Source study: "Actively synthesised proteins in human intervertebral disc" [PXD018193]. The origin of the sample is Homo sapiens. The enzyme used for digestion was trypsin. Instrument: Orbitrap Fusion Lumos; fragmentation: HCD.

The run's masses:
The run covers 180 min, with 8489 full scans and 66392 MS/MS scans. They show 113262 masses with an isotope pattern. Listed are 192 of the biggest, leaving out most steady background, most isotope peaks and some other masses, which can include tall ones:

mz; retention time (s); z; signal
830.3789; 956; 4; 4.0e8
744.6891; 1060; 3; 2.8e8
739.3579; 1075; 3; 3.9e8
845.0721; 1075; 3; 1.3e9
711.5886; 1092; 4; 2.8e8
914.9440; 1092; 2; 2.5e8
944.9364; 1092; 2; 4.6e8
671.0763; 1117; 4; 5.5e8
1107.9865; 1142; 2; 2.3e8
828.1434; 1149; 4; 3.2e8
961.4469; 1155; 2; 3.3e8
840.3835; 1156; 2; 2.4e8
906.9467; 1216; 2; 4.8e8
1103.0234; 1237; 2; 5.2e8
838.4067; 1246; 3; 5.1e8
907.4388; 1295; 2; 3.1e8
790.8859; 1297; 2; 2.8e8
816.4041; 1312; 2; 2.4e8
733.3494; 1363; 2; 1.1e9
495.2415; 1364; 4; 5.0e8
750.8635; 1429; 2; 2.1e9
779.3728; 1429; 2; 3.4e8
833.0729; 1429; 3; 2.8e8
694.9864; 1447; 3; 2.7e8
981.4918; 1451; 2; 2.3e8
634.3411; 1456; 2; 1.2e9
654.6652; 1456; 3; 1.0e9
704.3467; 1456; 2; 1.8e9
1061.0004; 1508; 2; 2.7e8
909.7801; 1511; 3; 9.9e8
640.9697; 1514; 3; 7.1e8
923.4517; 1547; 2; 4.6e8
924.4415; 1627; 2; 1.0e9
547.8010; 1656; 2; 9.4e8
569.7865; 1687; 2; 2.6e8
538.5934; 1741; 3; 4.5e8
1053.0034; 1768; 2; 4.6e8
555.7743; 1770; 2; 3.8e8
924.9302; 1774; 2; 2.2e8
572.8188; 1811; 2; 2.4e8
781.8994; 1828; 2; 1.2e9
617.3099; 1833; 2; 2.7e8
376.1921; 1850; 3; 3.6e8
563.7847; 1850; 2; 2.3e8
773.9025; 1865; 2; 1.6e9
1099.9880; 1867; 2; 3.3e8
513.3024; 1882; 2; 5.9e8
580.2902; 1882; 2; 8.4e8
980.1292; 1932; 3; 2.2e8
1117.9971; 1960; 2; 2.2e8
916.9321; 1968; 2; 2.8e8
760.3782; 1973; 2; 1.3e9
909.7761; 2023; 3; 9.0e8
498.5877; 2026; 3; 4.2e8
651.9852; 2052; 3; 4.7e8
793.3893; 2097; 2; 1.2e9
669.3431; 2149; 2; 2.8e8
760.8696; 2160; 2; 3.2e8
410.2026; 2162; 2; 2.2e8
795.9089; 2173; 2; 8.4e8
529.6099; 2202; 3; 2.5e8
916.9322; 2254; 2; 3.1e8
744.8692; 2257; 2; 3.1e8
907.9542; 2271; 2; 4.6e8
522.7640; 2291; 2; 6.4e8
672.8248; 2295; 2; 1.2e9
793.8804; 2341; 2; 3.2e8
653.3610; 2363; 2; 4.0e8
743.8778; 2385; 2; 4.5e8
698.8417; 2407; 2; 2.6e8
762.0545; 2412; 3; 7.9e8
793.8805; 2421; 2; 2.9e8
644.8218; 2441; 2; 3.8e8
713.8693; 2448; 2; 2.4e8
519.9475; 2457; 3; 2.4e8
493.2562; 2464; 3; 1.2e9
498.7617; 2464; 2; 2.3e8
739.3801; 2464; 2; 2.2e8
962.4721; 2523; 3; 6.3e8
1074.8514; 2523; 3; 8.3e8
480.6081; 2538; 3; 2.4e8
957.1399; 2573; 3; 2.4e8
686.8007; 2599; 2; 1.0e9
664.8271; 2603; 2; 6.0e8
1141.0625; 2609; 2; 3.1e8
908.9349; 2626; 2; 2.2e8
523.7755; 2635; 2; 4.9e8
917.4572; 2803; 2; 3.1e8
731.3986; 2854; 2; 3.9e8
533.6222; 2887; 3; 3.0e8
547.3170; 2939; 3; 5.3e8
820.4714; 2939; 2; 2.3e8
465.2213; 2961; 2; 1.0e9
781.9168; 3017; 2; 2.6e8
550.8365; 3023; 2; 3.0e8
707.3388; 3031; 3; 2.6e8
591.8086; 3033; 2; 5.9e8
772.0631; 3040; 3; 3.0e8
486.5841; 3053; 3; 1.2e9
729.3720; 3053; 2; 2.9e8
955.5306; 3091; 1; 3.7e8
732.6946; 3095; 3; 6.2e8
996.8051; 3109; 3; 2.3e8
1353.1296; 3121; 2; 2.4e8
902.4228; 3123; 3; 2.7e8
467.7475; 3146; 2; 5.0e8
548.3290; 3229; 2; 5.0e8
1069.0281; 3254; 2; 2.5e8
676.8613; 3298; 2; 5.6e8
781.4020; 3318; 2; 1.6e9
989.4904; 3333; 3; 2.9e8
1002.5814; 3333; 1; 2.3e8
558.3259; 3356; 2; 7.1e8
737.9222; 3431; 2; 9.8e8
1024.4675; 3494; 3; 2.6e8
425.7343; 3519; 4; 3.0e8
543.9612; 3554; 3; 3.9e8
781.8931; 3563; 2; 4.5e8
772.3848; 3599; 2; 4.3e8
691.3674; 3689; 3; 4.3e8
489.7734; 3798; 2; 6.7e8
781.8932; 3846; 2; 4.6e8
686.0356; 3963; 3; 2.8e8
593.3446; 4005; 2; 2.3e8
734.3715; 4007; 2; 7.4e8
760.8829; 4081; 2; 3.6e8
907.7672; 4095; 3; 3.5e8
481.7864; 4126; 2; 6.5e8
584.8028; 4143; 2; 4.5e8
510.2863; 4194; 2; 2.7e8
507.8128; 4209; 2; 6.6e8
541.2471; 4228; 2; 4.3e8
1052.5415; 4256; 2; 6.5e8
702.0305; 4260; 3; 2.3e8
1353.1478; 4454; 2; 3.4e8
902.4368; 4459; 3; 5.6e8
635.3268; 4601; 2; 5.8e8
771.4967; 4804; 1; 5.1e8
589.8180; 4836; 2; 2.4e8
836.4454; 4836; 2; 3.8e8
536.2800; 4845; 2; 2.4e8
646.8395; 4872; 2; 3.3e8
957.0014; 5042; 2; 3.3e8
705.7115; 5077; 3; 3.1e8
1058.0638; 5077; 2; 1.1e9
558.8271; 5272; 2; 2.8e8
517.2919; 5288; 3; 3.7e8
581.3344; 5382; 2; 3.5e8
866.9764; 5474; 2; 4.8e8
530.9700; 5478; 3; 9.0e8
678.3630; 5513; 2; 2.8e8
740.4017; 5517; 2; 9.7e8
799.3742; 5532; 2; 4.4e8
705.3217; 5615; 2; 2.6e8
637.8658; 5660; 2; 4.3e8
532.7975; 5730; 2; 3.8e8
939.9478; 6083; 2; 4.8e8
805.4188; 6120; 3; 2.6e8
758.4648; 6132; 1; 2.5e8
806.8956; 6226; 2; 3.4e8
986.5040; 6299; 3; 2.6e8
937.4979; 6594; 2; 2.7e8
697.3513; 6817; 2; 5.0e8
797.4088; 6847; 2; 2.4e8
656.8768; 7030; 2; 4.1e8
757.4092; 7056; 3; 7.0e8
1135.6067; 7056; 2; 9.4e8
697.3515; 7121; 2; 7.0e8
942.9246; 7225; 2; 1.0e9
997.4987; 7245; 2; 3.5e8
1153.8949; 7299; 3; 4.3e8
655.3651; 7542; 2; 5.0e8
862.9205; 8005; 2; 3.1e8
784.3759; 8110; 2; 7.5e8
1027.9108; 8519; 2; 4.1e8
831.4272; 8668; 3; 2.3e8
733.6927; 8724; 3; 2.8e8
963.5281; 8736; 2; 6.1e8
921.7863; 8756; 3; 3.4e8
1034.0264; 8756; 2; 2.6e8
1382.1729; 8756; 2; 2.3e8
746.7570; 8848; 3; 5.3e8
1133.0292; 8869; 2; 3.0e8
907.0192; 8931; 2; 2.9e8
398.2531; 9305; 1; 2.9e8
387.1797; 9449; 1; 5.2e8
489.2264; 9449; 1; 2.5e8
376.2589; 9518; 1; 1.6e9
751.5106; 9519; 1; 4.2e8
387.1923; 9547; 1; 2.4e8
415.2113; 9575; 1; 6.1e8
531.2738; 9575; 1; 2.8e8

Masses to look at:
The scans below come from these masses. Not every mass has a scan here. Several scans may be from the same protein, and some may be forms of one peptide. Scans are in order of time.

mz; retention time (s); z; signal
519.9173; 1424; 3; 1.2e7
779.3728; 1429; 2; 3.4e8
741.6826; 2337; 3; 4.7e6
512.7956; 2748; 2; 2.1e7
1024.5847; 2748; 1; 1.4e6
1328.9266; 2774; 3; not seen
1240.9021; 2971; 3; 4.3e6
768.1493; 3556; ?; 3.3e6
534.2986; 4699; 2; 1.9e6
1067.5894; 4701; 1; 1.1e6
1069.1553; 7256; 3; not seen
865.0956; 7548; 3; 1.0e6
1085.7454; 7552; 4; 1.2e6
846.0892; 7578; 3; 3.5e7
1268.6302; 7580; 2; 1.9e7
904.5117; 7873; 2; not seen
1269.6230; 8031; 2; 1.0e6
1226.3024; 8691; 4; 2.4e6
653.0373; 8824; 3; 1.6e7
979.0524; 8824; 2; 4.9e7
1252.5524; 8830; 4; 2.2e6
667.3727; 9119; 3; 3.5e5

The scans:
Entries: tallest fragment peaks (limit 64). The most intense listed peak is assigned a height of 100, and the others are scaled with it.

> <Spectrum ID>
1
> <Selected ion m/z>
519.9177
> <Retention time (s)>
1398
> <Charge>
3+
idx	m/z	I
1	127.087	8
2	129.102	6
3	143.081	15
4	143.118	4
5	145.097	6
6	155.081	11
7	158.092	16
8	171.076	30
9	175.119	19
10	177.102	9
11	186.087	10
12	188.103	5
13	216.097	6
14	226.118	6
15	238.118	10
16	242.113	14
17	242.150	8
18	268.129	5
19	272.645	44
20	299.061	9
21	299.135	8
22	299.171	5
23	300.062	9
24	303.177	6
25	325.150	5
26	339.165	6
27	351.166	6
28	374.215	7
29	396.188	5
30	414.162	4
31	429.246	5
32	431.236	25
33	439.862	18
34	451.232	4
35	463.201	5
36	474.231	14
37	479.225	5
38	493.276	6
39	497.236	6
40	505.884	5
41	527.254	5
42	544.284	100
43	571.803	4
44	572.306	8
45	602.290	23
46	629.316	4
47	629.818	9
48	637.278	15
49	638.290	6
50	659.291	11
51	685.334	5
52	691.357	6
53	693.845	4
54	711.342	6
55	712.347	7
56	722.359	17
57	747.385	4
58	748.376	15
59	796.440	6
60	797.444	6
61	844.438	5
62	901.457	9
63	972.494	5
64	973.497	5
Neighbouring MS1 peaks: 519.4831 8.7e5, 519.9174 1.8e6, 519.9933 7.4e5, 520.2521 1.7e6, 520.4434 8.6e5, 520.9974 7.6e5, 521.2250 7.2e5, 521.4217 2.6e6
Fragment matches: 158.092 (y1-NH3); 175.119 (y1); 216.097 (int(GSA)); 226.118 (int(PGA)); 242.113 (int(PGS)); 272.645 (y6^2); 303.177 (y3); 527.254 (y6-NH3); 544.284 (y6); 638.290 (b7); 691.357 (y7); 748.376 (y8)
First choice: [+43.0058]-GTQGPPGATGFPGSAGR [35%]; else other [65%]

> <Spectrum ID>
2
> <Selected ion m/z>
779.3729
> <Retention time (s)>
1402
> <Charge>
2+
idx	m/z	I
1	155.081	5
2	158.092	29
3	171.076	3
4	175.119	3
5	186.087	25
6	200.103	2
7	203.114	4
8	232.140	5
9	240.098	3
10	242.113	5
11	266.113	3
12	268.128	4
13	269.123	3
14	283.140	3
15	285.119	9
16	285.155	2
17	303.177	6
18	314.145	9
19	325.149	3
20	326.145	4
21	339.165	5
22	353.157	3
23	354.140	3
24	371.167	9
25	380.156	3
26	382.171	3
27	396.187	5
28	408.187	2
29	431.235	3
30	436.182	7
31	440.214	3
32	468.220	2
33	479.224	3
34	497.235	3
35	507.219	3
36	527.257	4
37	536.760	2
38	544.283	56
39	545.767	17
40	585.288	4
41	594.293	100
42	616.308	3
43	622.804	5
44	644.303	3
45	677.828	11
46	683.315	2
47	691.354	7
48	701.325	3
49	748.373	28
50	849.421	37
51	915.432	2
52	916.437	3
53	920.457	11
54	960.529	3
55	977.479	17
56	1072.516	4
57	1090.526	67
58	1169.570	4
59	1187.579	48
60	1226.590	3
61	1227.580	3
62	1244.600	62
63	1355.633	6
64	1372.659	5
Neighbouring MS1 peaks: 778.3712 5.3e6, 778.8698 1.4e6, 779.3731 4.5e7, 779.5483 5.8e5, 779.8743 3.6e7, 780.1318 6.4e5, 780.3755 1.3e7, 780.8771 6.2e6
Fragment matches: none made
First choice: no reliable match

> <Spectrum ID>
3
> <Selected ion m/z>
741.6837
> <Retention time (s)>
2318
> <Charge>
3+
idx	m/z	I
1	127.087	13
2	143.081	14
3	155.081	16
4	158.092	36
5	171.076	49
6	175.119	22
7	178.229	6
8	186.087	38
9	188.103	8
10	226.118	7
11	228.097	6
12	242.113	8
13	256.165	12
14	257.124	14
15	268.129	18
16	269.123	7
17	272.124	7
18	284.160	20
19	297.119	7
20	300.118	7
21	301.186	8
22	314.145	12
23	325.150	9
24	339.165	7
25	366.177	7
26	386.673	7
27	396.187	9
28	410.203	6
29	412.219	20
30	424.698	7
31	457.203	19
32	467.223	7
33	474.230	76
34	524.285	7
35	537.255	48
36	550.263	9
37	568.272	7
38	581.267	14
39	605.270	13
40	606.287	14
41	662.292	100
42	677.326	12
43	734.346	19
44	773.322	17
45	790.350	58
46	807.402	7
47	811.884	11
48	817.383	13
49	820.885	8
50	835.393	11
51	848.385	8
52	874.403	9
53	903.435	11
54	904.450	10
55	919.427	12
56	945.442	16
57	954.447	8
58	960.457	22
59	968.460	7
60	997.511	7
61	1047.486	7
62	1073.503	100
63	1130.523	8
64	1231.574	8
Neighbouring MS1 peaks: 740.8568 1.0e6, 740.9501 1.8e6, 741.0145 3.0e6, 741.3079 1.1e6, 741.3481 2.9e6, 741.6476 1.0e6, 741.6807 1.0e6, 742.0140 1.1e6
Fragment matches: 158.092 (y1-NH3); 175.119 (y1); 242.113 (b3); 300.118 (int(P[+15.9949]GE)); 339.165 (int(SPGP)); 386.673 (y7-H2O^2); 396.187 (b5); 457.203 (y4-NH3); 474.230 (y4); 605.270 (y5); 662.292 (y6); 773.322 (y7-NH3); 790.350 (y7); 903.435 (y8); 960.457 (y9)
First choice: GSPGPSGTPGDTGPPGLQGMP[+15.9949]GER picked at isotope +1 [90%]

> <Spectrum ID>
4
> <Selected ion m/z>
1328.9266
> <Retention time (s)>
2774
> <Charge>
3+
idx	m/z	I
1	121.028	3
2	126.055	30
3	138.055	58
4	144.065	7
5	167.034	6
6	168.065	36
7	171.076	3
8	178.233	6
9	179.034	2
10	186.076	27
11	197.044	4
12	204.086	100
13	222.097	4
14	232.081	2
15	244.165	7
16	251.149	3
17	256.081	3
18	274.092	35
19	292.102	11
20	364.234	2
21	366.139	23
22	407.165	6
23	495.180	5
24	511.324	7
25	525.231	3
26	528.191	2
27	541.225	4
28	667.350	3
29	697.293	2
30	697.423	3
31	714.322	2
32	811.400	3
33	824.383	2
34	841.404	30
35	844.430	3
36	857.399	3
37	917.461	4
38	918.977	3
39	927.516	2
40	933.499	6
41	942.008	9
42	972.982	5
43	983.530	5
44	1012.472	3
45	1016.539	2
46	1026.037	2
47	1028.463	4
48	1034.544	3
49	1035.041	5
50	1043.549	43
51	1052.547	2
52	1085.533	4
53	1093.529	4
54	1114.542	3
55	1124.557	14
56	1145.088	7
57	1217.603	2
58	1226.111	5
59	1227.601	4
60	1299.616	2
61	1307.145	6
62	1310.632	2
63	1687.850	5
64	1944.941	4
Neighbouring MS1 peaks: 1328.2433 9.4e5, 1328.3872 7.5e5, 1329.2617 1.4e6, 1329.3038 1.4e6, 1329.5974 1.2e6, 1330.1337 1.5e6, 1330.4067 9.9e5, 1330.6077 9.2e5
Fragment matches: 138.055 (oxonium HexNAc fragment); 144.065 (oxonium HexNAc fragment); 168.065 (oxonium HexNAc-2H2O); 186.076 (oxonium HexNAc-H2O); 204.086 (oxonium HexNAc); 244.165 (y2); 251.149 (b2); 274.092 (oxonium NeuAc-H2O); 292.102 (oxonium NeuAc); 364.234 (b3); 366.139 (oxonium HexHexNAc); 511.324 (y5); 528.191 (oxonium Hex2HexNAc); 697.423 (y7); 927.516 (y9); 942.008 (Y0^2); 1043.549 (Y1^2); 1145.088 (Y2^2); 1226.111 (Y3^2); 1307.145 (Y4^2)
First choice: LHINHNN[+2100.7615]LTESVGPLPK picked at isotope +1 [90%]

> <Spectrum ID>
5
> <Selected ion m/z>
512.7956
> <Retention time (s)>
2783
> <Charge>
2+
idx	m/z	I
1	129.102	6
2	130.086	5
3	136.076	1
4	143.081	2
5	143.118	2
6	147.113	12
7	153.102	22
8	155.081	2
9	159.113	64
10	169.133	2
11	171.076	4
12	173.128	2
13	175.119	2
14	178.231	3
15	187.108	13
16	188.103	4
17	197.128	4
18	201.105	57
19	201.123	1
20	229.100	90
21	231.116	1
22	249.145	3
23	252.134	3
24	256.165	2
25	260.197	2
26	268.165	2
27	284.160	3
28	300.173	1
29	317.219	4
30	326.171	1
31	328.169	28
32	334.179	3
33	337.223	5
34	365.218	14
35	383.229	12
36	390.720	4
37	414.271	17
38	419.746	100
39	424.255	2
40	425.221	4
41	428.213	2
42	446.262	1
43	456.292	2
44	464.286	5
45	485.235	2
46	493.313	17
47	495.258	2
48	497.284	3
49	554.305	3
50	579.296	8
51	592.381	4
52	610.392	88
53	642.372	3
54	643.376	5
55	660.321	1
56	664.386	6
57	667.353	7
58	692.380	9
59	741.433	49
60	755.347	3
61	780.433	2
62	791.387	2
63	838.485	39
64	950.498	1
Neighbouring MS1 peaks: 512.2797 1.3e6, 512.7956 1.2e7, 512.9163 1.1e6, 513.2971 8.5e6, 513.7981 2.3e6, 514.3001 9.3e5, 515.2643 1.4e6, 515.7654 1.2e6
Fragment matches: 129.102 (y1-H2O); 130.086 (y1-NH3); 147.113 (y1); 155.081 (int(PG)); 159.113 (a2); 169.133 (int(VP-CO)); 187.108 (b2); 197.128 (int(VP)); 201.105 (int(PM-CO)); 229.100 (int(PM)); 231.116 (int(MV)); 252.134 (int(PPG)); 256.165 (y5^2); 260.197 (y2); 268.165 (int(PGI)); 284.160 (b3); 317.219 (y3); 328.169 (int(VPM)); 365.218 (int(PPGI)); 414.271 (y4); 419.746 (y8^2); 425.221 (int(PMVP)); 579.296 (int(PMVPPG)); 610.392 (y6); 741.433 (y7); 838.485 (y8)
First choice: SVPMVPPGIK [99%]

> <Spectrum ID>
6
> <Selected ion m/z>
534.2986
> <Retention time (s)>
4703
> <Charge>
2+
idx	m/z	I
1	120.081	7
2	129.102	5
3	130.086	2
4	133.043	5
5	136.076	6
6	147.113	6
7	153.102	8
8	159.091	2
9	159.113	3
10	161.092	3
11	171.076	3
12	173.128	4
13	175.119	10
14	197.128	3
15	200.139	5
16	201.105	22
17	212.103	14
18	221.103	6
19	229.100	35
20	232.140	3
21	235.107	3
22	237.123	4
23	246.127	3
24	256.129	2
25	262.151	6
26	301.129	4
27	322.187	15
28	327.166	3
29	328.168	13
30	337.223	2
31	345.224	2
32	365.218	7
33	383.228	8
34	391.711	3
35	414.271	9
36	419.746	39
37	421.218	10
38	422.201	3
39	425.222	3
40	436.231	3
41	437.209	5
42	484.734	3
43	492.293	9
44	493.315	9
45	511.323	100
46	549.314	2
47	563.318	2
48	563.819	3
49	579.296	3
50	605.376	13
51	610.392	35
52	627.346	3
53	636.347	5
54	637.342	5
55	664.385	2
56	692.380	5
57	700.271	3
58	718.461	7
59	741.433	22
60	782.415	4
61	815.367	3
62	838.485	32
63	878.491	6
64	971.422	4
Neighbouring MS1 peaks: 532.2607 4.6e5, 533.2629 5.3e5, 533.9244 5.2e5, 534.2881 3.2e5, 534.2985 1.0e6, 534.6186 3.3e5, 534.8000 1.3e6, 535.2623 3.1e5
Compared with scan 5, this peptide measures about 43.01 Da heavier. The peaks in common include scan 5's y1, y4, y6, y7, y8 and y8^2. Shifted by that mass: scan 5's b3 to 327.166.
Fragment matches: 129.102 (y1-H2O); 130.086 (y1-NH3); 147.113 (y1); 197.128 (int(VP)); 201.105 (int(PM-CO)); 212.103 (b2-H2O); 229.100 (int(PM)); 327.166 (b3); 328.168 (int(VPM)); 365.218 (int(PPGI)); 414.271 (y4); 419.746 (y8^2); 425.222 (int(PMVP)); 511.323 (y5); 579.296 (int(PMVPPG)); 610.392 (y6); 741.433 (y7); 838.485 (y8)
First choice: [+43.0058]-SVPMVPPGIK [90%]

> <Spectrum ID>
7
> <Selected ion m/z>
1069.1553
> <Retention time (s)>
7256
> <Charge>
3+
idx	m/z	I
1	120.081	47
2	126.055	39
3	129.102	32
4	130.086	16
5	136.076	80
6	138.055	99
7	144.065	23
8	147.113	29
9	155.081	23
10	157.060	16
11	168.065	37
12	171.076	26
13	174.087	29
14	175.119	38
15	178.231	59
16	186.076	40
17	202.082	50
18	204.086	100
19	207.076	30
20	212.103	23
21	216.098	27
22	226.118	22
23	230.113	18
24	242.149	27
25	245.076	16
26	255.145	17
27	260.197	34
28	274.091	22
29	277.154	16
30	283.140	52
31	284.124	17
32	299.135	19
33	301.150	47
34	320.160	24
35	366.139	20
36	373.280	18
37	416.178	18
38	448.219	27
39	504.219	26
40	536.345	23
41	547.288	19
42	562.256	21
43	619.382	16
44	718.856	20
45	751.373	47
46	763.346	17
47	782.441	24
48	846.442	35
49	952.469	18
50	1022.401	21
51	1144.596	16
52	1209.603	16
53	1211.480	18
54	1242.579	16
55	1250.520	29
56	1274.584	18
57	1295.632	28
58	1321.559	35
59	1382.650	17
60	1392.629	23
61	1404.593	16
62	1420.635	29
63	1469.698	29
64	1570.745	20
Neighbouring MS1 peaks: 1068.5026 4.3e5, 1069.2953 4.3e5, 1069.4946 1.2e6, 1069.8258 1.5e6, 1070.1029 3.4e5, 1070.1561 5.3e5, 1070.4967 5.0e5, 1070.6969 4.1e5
Fragment matches: 120.081 (imm(F)); 129.102 (y1-H2O); 130.086 (y1-NH3); 136.076 (imm(Y)); 147.113 (y1); 174.087 (a2); 202.082 (b2); 260.197 (y2); 283.140 (b3-H2O); 284.124 (b3-NH3); 301.150 (b3); 373.280 (y3); 416.178 (b4); 536.345 (y4); 619.382 (y5-CH4SO); 782.441 (y6-CH4SO); 846.442 (y6); 1144.596 (y9-CH4SO); 1250.520 (b11); 1295.632 (y10); 1321.559 (b12); 1392.629 (a13); 1420.635 (b13); 1469.698 (y12); 1570.745 (y13)
First choice: NSVDELNNNVEAVSQTSSSSFQYM[+15.9949]YLLK + a sodium ion in place of a proton (+21.982 Da) (site open) [90%]

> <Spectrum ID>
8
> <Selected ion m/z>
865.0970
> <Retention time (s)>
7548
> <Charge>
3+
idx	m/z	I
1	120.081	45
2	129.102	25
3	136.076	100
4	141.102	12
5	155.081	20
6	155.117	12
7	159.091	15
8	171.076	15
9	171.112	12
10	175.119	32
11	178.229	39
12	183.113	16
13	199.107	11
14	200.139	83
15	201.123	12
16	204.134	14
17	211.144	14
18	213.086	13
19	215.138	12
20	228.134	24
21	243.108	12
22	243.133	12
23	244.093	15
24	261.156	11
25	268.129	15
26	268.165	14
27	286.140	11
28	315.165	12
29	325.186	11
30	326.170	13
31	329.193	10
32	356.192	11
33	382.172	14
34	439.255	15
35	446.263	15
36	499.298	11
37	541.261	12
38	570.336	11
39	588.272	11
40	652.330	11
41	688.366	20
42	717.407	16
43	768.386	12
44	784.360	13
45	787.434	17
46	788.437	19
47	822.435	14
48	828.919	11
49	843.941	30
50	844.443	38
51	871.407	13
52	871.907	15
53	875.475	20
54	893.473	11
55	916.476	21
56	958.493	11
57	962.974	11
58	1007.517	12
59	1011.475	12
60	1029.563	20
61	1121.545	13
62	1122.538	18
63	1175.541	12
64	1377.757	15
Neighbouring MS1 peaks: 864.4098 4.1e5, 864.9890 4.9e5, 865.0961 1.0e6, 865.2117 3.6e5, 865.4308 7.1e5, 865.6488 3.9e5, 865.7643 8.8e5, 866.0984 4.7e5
Fragment matches: 129.102 (y1-H2O); 136.076 (imm(Y)); 200.139 (a2); 228.134 (b2); 315.165 (y2-H2O); 325.186 (b3); 356.192 (int(NQL)); 446.263 (y3); 541.261 (int(PTVNE)); 688.366 (y5); 768.386 (b7); 787.434 (y6); 916.476 (y7); 1029.563 (y8)
First choice: NIPTVNENLENYYLEVNQLE[+57.0215]K [30%]; else NIPTVNENLENYYLEVNQLEK[+57.0215] [5%]; else other [65%]
Same sequence; the site is what is uncertain.

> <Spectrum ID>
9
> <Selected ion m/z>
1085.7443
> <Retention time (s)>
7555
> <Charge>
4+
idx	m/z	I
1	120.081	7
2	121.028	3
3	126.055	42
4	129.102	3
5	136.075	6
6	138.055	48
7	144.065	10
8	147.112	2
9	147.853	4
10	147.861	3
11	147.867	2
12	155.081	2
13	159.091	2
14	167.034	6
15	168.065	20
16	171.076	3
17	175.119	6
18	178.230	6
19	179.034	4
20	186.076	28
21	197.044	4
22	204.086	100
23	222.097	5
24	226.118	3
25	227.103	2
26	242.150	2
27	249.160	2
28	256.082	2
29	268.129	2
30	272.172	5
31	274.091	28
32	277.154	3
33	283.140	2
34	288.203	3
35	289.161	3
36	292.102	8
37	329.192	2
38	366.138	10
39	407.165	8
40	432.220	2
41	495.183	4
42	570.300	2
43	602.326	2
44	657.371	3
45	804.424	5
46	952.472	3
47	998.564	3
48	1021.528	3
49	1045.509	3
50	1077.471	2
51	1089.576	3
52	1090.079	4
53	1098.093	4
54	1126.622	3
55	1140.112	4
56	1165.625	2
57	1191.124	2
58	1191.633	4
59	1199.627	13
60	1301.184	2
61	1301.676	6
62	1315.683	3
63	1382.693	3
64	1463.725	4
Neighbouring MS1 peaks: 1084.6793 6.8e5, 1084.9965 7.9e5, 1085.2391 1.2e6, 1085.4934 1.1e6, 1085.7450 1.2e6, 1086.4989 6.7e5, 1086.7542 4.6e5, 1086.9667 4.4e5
Fragment matches: 120.081 (imm(F)); 138.055 (oxonium HexNAc fragment); 144.065 (oxonium HexNAc fragment); 168.065 (oxonium HexNAc-2H2O); 175.119 (y1); 186.076 (oxonium HexNAc-H2O); 204.086 (oxonium HexNAc); 242.150 (int(LQ)); 289.161 (y2); 366.138 (oxonium HexHexNAc); 804.424 (y6); 1098.093 (Y0^2); 1165.625 (y9); 1199.627 (Y1^2); 1301.184 (Y2^2); 1301.676 (Y2^2 isotope)
First choice: LGSFEGLVNLTFIHLQHNR plus an N-glycan near 2143 Da; its composition is open, taking the precursor as the M+2 isotope peak [90%]

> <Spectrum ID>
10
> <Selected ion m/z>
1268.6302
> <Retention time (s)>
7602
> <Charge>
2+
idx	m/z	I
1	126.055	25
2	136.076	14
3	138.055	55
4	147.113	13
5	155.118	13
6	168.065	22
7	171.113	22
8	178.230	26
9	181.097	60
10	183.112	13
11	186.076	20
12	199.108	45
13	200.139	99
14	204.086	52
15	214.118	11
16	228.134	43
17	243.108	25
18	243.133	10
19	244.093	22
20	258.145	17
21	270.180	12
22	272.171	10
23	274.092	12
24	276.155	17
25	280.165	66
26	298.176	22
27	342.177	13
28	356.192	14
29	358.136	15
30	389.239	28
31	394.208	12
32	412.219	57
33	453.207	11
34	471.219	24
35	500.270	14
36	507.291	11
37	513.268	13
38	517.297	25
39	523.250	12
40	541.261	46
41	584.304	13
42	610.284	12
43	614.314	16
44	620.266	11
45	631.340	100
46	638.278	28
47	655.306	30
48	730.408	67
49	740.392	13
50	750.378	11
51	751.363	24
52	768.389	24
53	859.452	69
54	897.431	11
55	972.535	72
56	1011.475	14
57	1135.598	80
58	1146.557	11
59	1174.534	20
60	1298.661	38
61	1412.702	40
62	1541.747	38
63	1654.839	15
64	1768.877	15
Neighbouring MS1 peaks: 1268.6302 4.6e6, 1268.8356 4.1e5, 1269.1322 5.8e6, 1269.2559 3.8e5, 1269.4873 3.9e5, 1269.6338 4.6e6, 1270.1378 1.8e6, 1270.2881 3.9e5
Fragment matches: 136.076 (imm(Y)); 147.113 (y1); 171.113 (int(PT-CO)); 181.097 (int(PT-H2O)); 199.108 (int(PT)); 200.139 (a2); 214.118 (int(VN)); 228.134 (b2); 243.108 (int(NQ)); 243.133 (int(LE)); 244.093 (int(NE)); 258.145 (y2-H2O); 276.155 (y2); 280.165 (int(PTV-H2O)); 298.176 (int(PTV)); 342.177 (int(VNQ)); 356.192 (int(NQL)); 358.136 (int(NEN)); 389.239 (y3); 412.219 (int(PTVN)); 471.219 (int(NENL)); 500.270 (y4-NH3); 507.291 (b5-H2O); 517.297 (y4); 541.261 (int(PTVNE)); 614.314 (y5-NH3); 631.340 (y5); 655.306 (int(PTVNEN)); 730.408 (y6); 740.392 (a7); 750.378 (b7-H2O); 751.363 (b7-NH3); 768.389 (b7); 859.452 (y7); 972.535 (y8); 1135.598 (y9); 1146.557 (y19-NH3^2); 1298.661 (y10); 1412.702 (y11); 1541.747 (y12); 1654.839 (y13); 1768.877 (y14)
First choice: NIPTVNENLENYYLEVNQLEK [99%]

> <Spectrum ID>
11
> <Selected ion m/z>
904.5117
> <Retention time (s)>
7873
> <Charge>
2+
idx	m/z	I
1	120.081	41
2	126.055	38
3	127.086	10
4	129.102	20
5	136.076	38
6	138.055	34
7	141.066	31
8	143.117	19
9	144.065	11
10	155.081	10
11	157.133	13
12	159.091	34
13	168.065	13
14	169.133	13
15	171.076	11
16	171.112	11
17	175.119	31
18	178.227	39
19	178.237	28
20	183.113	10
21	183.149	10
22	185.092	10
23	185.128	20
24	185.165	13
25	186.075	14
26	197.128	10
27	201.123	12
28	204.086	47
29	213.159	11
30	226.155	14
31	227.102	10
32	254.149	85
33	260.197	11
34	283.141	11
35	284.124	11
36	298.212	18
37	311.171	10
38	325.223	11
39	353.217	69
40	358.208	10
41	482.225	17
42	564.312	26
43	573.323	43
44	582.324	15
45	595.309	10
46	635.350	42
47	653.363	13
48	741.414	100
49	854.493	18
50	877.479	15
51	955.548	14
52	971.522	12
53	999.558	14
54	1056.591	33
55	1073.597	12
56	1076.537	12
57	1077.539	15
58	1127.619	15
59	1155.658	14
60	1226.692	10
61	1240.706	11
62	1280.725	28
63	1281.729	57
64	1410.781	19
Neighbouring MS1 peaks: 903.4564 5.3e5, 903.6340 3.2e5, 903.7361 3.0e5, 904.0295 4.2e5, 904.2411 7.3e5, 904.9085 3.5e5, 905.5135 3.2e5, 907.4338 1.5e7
Fragment matches: 129.102 (a2); 226.155 (a3); 254.149 (b3); 311.171 (b4); 999.558 (y10); 1056.591 (y11); 1155.658 (y12); 1226.692 (y13)
First choice: GVPGIVGAVGQIGNTGPKGK picked at isotope +2 [40%]; else other [60%]

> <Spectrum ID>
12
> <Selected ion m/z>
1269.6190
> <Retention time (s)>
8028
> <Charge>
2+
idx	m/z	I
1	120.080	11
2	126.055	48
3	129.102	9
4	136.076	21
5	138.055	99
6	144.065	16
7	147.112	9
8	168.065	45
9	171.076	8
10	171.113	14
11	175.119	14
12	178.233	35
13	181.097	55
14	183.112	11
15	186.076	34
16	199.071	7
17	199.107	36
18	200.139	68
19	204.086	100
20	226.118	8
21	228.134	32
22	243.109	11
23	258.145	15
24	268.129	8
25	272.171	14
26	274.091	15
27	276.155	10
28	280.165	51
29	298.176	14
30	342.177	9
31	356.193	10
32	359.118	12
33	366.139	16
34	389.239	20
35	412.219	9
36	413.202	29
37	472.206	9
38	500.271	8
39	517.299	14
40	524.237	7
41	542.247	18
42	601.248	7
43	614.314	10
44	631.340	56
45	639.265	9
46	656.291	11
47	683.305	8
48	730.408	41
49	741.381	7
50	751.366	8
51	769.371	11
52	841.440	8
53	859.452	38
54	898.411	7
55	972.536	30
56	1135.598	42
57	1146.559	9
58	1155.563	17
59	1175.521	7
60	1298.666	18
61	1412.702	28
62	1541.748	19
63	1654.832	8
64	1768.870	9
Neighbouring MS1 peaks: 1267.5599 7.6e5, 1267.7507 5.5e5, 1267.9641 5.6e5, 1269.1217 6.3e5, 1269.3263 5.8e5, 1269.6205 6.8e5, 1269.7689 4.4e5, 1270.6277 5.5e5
Fragment matches: 129.102 (y1-H2O); 136.076 (imm(Y)); 147.112 (y1); 200.139 (a2); 228.134 (b2); 258.145 (y2-H2O); 276.155 (y2); 280.165 (int(PTV-H2O)); 298.176 (int(PTV)); 342.177 (int(VNQ)); 356.193 (int(NQL)); 359.118 (int(N[+0.9840]EN)); 389.239 (y3); 413.202 (int(PTVN[+0.9840])); 472.206 (int(N[+0.9840]ENL)); 500.271 (y4-NH3); 517.299 (y4); 542.247 (int(PTVN[+0.9840]E)); 614.314 (y5-NH3); 631.340 (y5); 656.291 (int(PTVN[+0.9840]EN)); 730.408 (y6); 741.381 (a7); 751.366 (b7-H2O); 769.371 (b7); 841.440 (y7-H2O); 859.452 (y7); 972.536 (y8); 1135.598 (y9); 1146.559 (y19-H2O^2); 1155.563 (y19^2); 1298.666 (y10); 1412.702 (y11); 1541.748 (y12); 1654.832 (y13); 1768.870 (y14)
First choice: NIPTVN[+0.9840]ENLENYYLEVNQLEK picked at isotope +1 [90%]

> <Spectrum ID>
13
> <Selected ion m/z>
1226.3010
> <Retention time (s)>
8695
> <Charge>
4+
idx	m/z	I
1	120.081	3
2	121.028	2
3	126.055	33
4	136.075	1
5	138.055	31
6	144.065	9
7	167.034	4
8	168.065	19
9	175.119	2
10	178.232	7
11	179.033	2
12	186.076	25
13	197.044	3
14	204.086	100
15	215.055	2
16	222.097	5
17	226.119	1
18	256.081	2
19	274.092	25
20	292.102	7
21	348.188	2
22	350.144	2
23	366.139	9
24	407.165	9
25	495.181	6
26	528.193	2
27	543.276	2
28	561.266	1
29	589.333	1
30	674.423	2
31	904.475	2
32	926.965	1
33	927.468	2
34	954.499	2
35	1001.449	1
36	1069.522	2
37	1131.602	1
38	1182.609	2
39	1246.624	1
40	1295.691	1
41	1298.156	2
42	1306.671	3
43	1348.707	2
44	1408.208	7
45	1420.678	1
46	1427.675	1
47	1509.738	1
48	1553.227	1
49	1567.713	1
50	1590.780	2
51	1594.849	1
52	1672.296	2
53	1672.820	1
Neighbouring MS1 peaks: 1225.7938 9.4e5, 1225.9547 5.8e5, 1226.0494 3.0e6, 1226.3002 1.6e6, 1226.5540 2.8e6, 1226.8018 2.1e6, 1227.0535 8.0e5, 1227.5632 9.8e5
Fragment matches: 120.081 (imm(F)); 138.055 (oxonium HexNAc fragment); 144.065 (oxonium HexNAc fragment); 168.065 (oxonium HexNAc-2H2O); 186.076 (oxonium HexNAc-H2O); 204.086 (oxonium HexNAc); 274.092 (oxonium NeuAc-H2O); 292.102 (oxonium NeuAc); 348.188 (y3); 366.139 (oxonium HexHexNAc); 528.193 (oxonium Hex2HexNAc); 561.266 (b5); 954.499 (y8); 1001.449 (b9-NH3); 1069.522 (y9); 1182.609 (y10); 1295.691 (y11); 1306.671 (Y0^2); 1408.208 (Y1^2); 1509.738 (Y2^2); 1590.780 (Y3^2); 1594.849 (y13)
First choice: AFENVTDLQWLILDHNLLENSK carrying about 2288 Da of N-glycan of unsettled composition, taking the precursor as the M+2 isotope peak [90%]

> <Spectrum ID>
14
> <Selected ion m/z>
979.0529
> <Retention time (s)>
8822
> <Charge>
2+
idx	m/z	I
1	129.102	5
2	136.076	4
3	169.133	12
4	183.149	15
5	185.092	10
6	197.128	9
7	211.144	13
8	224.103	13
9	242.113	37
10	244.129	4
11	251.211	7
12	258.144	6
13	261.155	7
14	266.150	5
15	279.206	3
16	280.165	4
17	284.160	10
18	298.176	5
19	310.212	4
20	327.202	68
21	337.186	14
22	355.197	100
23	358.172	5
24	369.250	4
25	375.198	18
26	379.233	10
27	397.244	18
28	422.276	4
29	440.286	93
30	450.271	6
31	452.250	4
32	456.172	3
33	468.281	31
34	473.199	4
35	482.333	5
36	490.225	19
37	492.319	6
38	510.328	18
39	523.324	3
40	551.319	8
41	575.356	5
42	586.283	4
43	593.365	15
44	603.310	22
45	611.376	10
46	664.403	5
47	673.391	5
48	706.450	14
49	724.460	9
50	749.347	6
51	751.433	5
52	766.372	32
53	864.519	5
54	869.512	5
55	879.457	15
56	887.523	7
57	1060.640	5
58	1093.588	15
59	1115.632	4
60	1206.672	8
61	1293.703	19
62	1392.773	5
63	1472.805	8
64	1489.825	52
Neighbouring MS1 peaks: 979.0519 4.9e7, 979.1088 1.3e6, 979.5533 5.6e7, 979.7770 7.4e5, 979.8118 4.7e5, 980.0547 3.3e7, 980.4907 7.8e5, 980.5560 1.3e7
Fragment matches: 129.102 (y1-H2O); 136.076 (imm(Y)); 169.133 (int(PV-CO)); 183.149 (a2); 185.092 (int(PS)); 197.128 (int(PV)); 211.144 (b2); 224.103 (int(PSG-H2O)); 242.113 (int(PSG)); 244.129 (y2-NH3); 258.144 (int(SGL)); 261.155 (y2); 266.150 (int(PVS-H2O)); 280.165 (b3-H2O); 284.160 (int(PVS)); 298.176 (b3); 310.212 (int(LPV)); 327.202 (a4); 337.186 (b4-H2O); 355.197 (b4); 358.172 (y3-NH3); 375.198 (y3); 397.244 (int(LPVS)); 440.286 (a5); 450.271 (b5-H2O); 452.250 (int(PSGLP)); 468.281 (b5); 473.199 (y4-NH3); 490.225 (y4); 510.328 (int(PVSLL)); 551.319 (int(PSGLPV)); 586.283 (y5-NH3); 603.310 (y5); 611.376 (int(PVSLLT)); 664.403 (b7); 749.347 (y6-NH3); 751.433 (b8); 766.372 (y6); 864.519 (b9); 879.457 (y7); 1060.640 (b11-H2O); 1093.588 (y9); 1206.672 (y10); 1293.703 (y11); 1392.773 (y12); 1472.805 (y13-NH3); 1489.825 (y13)
First choice: LPSGLPVSLLTLYLDNNK [99%]

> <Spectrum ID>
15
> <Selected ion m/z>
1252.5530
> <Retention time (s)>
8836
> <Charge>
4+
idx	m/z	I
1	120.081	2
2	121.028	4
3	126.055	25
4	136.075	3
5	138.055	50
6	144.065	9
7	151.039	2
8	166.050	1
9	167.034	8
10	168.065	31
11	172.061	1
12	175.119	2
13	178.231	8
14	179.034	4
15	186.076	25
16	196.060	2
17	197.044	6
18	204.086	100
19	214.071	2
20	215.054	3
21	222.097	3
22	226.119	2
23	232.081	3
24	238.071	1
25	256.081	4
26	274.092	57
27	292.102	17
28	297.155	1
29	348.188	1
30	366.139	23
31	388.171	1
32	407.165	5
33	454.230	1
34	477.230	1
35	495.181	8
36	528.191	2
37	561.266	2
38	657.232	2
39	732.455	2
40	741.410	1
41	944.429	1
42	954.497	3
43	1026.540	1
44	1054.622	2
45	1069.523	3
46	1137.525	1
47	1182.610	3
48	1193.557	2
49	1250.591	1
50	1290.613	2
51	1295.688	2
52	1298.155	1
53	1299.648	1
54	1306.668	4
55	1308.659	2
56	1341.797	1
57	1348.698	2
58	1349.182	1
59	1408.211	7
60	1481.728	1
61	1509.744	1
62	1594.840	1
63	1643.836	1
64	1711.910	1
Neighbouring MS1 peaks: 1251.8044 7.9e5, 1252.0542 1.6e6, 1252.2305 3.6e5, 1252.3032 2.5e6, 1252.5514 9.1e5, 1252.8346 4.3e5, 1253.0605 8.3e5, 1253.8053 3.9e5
Fragment matches: 120.081 (imm(F)); 138.055 (oxonium HexNAc fragment); 144.065 (oxonium HexNAc fragment); 168.065 (oxonium HexNAc-2H2O); 186.076 (oxonium HexNAc-H2O); 204.086 (oxonium HexNAc); 348.188 (y3); 366.139 (oxonium HexHexNAc); 477.230 (y4); 528.191 (oxonium Hex2HexNAc); 561.266 (b5); 954.497 (y8); 1026.540 (y17^2); 1069.523 (y9); 1182.610 (y10); 1295.688 (y11); 1299.648 (b11-H2O); 1306.668 (Y0^2); 1408.211 (Y1^2); 1509.744 (Y2^2); 1594.840 (y13)
First choice: AFENVTDLQWLILDHNLLENSK carrying about 2394 Da of N-glycan of unsettled composition, taking the precursor as the M+1 isotope peak [90%]

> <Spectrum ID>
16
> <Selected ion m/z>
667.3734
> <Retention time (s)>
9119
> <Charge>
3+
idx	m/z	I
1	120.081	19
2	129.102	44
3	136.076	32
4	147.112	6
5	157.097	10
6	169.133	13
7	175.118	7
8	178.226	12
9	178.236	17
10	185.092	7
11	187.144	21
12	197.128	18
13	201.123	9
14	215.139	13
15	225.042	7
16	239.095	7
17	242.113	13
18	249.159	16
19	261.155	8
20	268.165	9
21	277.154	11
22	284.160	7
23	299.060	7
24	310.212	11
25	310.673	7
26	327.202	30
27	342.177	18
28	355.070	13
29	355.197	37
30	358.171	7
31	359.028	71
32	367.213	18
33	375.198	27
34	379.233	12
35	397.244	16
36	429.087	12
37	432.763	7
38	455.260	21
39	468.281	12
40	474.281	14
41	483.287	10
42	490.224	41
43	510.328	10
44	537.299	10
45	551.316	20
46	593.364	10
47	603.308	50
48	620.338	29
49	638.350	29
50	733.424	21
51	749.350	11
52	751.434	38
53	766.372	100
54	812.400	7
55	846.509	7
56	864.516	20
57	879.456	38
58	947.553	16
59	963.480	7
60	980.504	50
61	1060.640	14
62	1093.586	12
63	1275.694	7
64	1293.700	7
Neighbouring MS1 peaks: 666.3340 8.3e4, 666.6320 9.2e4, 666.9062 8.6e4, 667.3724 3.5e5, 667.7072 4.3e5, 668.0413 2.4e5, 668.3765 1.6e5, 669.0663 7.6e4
Fragment matches: none made
First choice: none found

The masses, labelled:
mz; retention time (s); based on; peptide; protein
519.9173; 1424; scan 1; [+43.0058]-GTQGPPGATGFPGSAGR (only a guess); COL5A2, if the peptide is right
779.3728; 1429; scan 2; not assigned; -
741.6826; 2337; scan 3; GSPGPSGTPGDTGPPGLQGMP[+15.9949]GER picked at isotope +1; COL5A2
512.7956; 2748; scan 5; SVPMVPPGIK; LUM
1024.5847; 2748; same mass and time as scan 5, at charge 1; SVPMVPPGIK; LUM
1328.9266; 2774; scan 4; LHINHNN[+2100.7615]LTESVGPLPK picked at isotope +1; LUM
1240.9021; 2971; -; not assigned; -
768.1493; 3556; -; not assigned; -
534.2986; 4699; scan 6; [+43.0058]-SVPMVPPGIK; LUM
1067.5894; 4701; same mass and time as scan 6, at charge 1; [+43.0058]-SVPMVPPGIK; LUM
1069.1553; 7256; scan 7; NSVDELNNNVEAVSQTSSSSFQYM[+15.9949]YLLK plus a sodium ion in place of a proton (+21.982 Da), site not determined; FGB
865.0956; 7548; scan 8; NIPTVNENLENYYLEVNQLE[+57.0215]K (only a guess); LUM, if the peptide is right
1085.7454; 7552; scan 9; LGSFEGLVNLTFIHLQHNR, glycosylated (about 2143 Da of glycan, composition uncertain), taking the precursor as the M+2 isotope peak; LUM
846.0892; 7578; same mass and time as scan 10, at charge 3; NIPTVNENLENYYLEVNQLEK; LUM
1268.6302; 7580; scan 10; NIPTVNENLENYYLEVNQLEK; LUM
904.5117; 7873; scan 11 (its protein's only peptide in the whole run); GVPGIVGAVGQIGNTGPKGK picked at isotope +2 (only a guess); COL9A2, if the peptide is right (rests on one peptide)
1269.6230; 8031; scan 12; NIPTVN[+0.9840]ENLENYYLEVNQLEK picked at isotope +1; LUM
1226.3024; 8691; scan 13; AFENVTDLQWLILDHNLLENSK with an N-glycan of about 2288 Da, composition not settled, taking the precursor as the M+2 isotope peak; LUM
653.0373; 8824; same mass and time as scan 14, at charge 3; LPSGLPVSLLTLYLDNNK; LUM
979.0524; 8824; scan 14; LPSGLPVSLLTLYLDNNK; LUM
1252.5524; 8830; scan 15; AFENVTDLQWLILDHNLLENSK, glycosylated (about 2394 Da of glycan, composition uncertain), taking the precursor as the M+1 isotope peak; LUM
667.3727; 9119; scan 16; not assigned; -

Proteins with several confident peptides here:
- Scans 4, 5, 6, 9, 10, 12, 13, 14 and 15: 6 peptides of Lumican (LUM, P51884). These scans cover residues 60-69, 85-106, 121-137, 152-170, 199-216 and 268-288 of its 338 residues. Scan 8 may belong here too.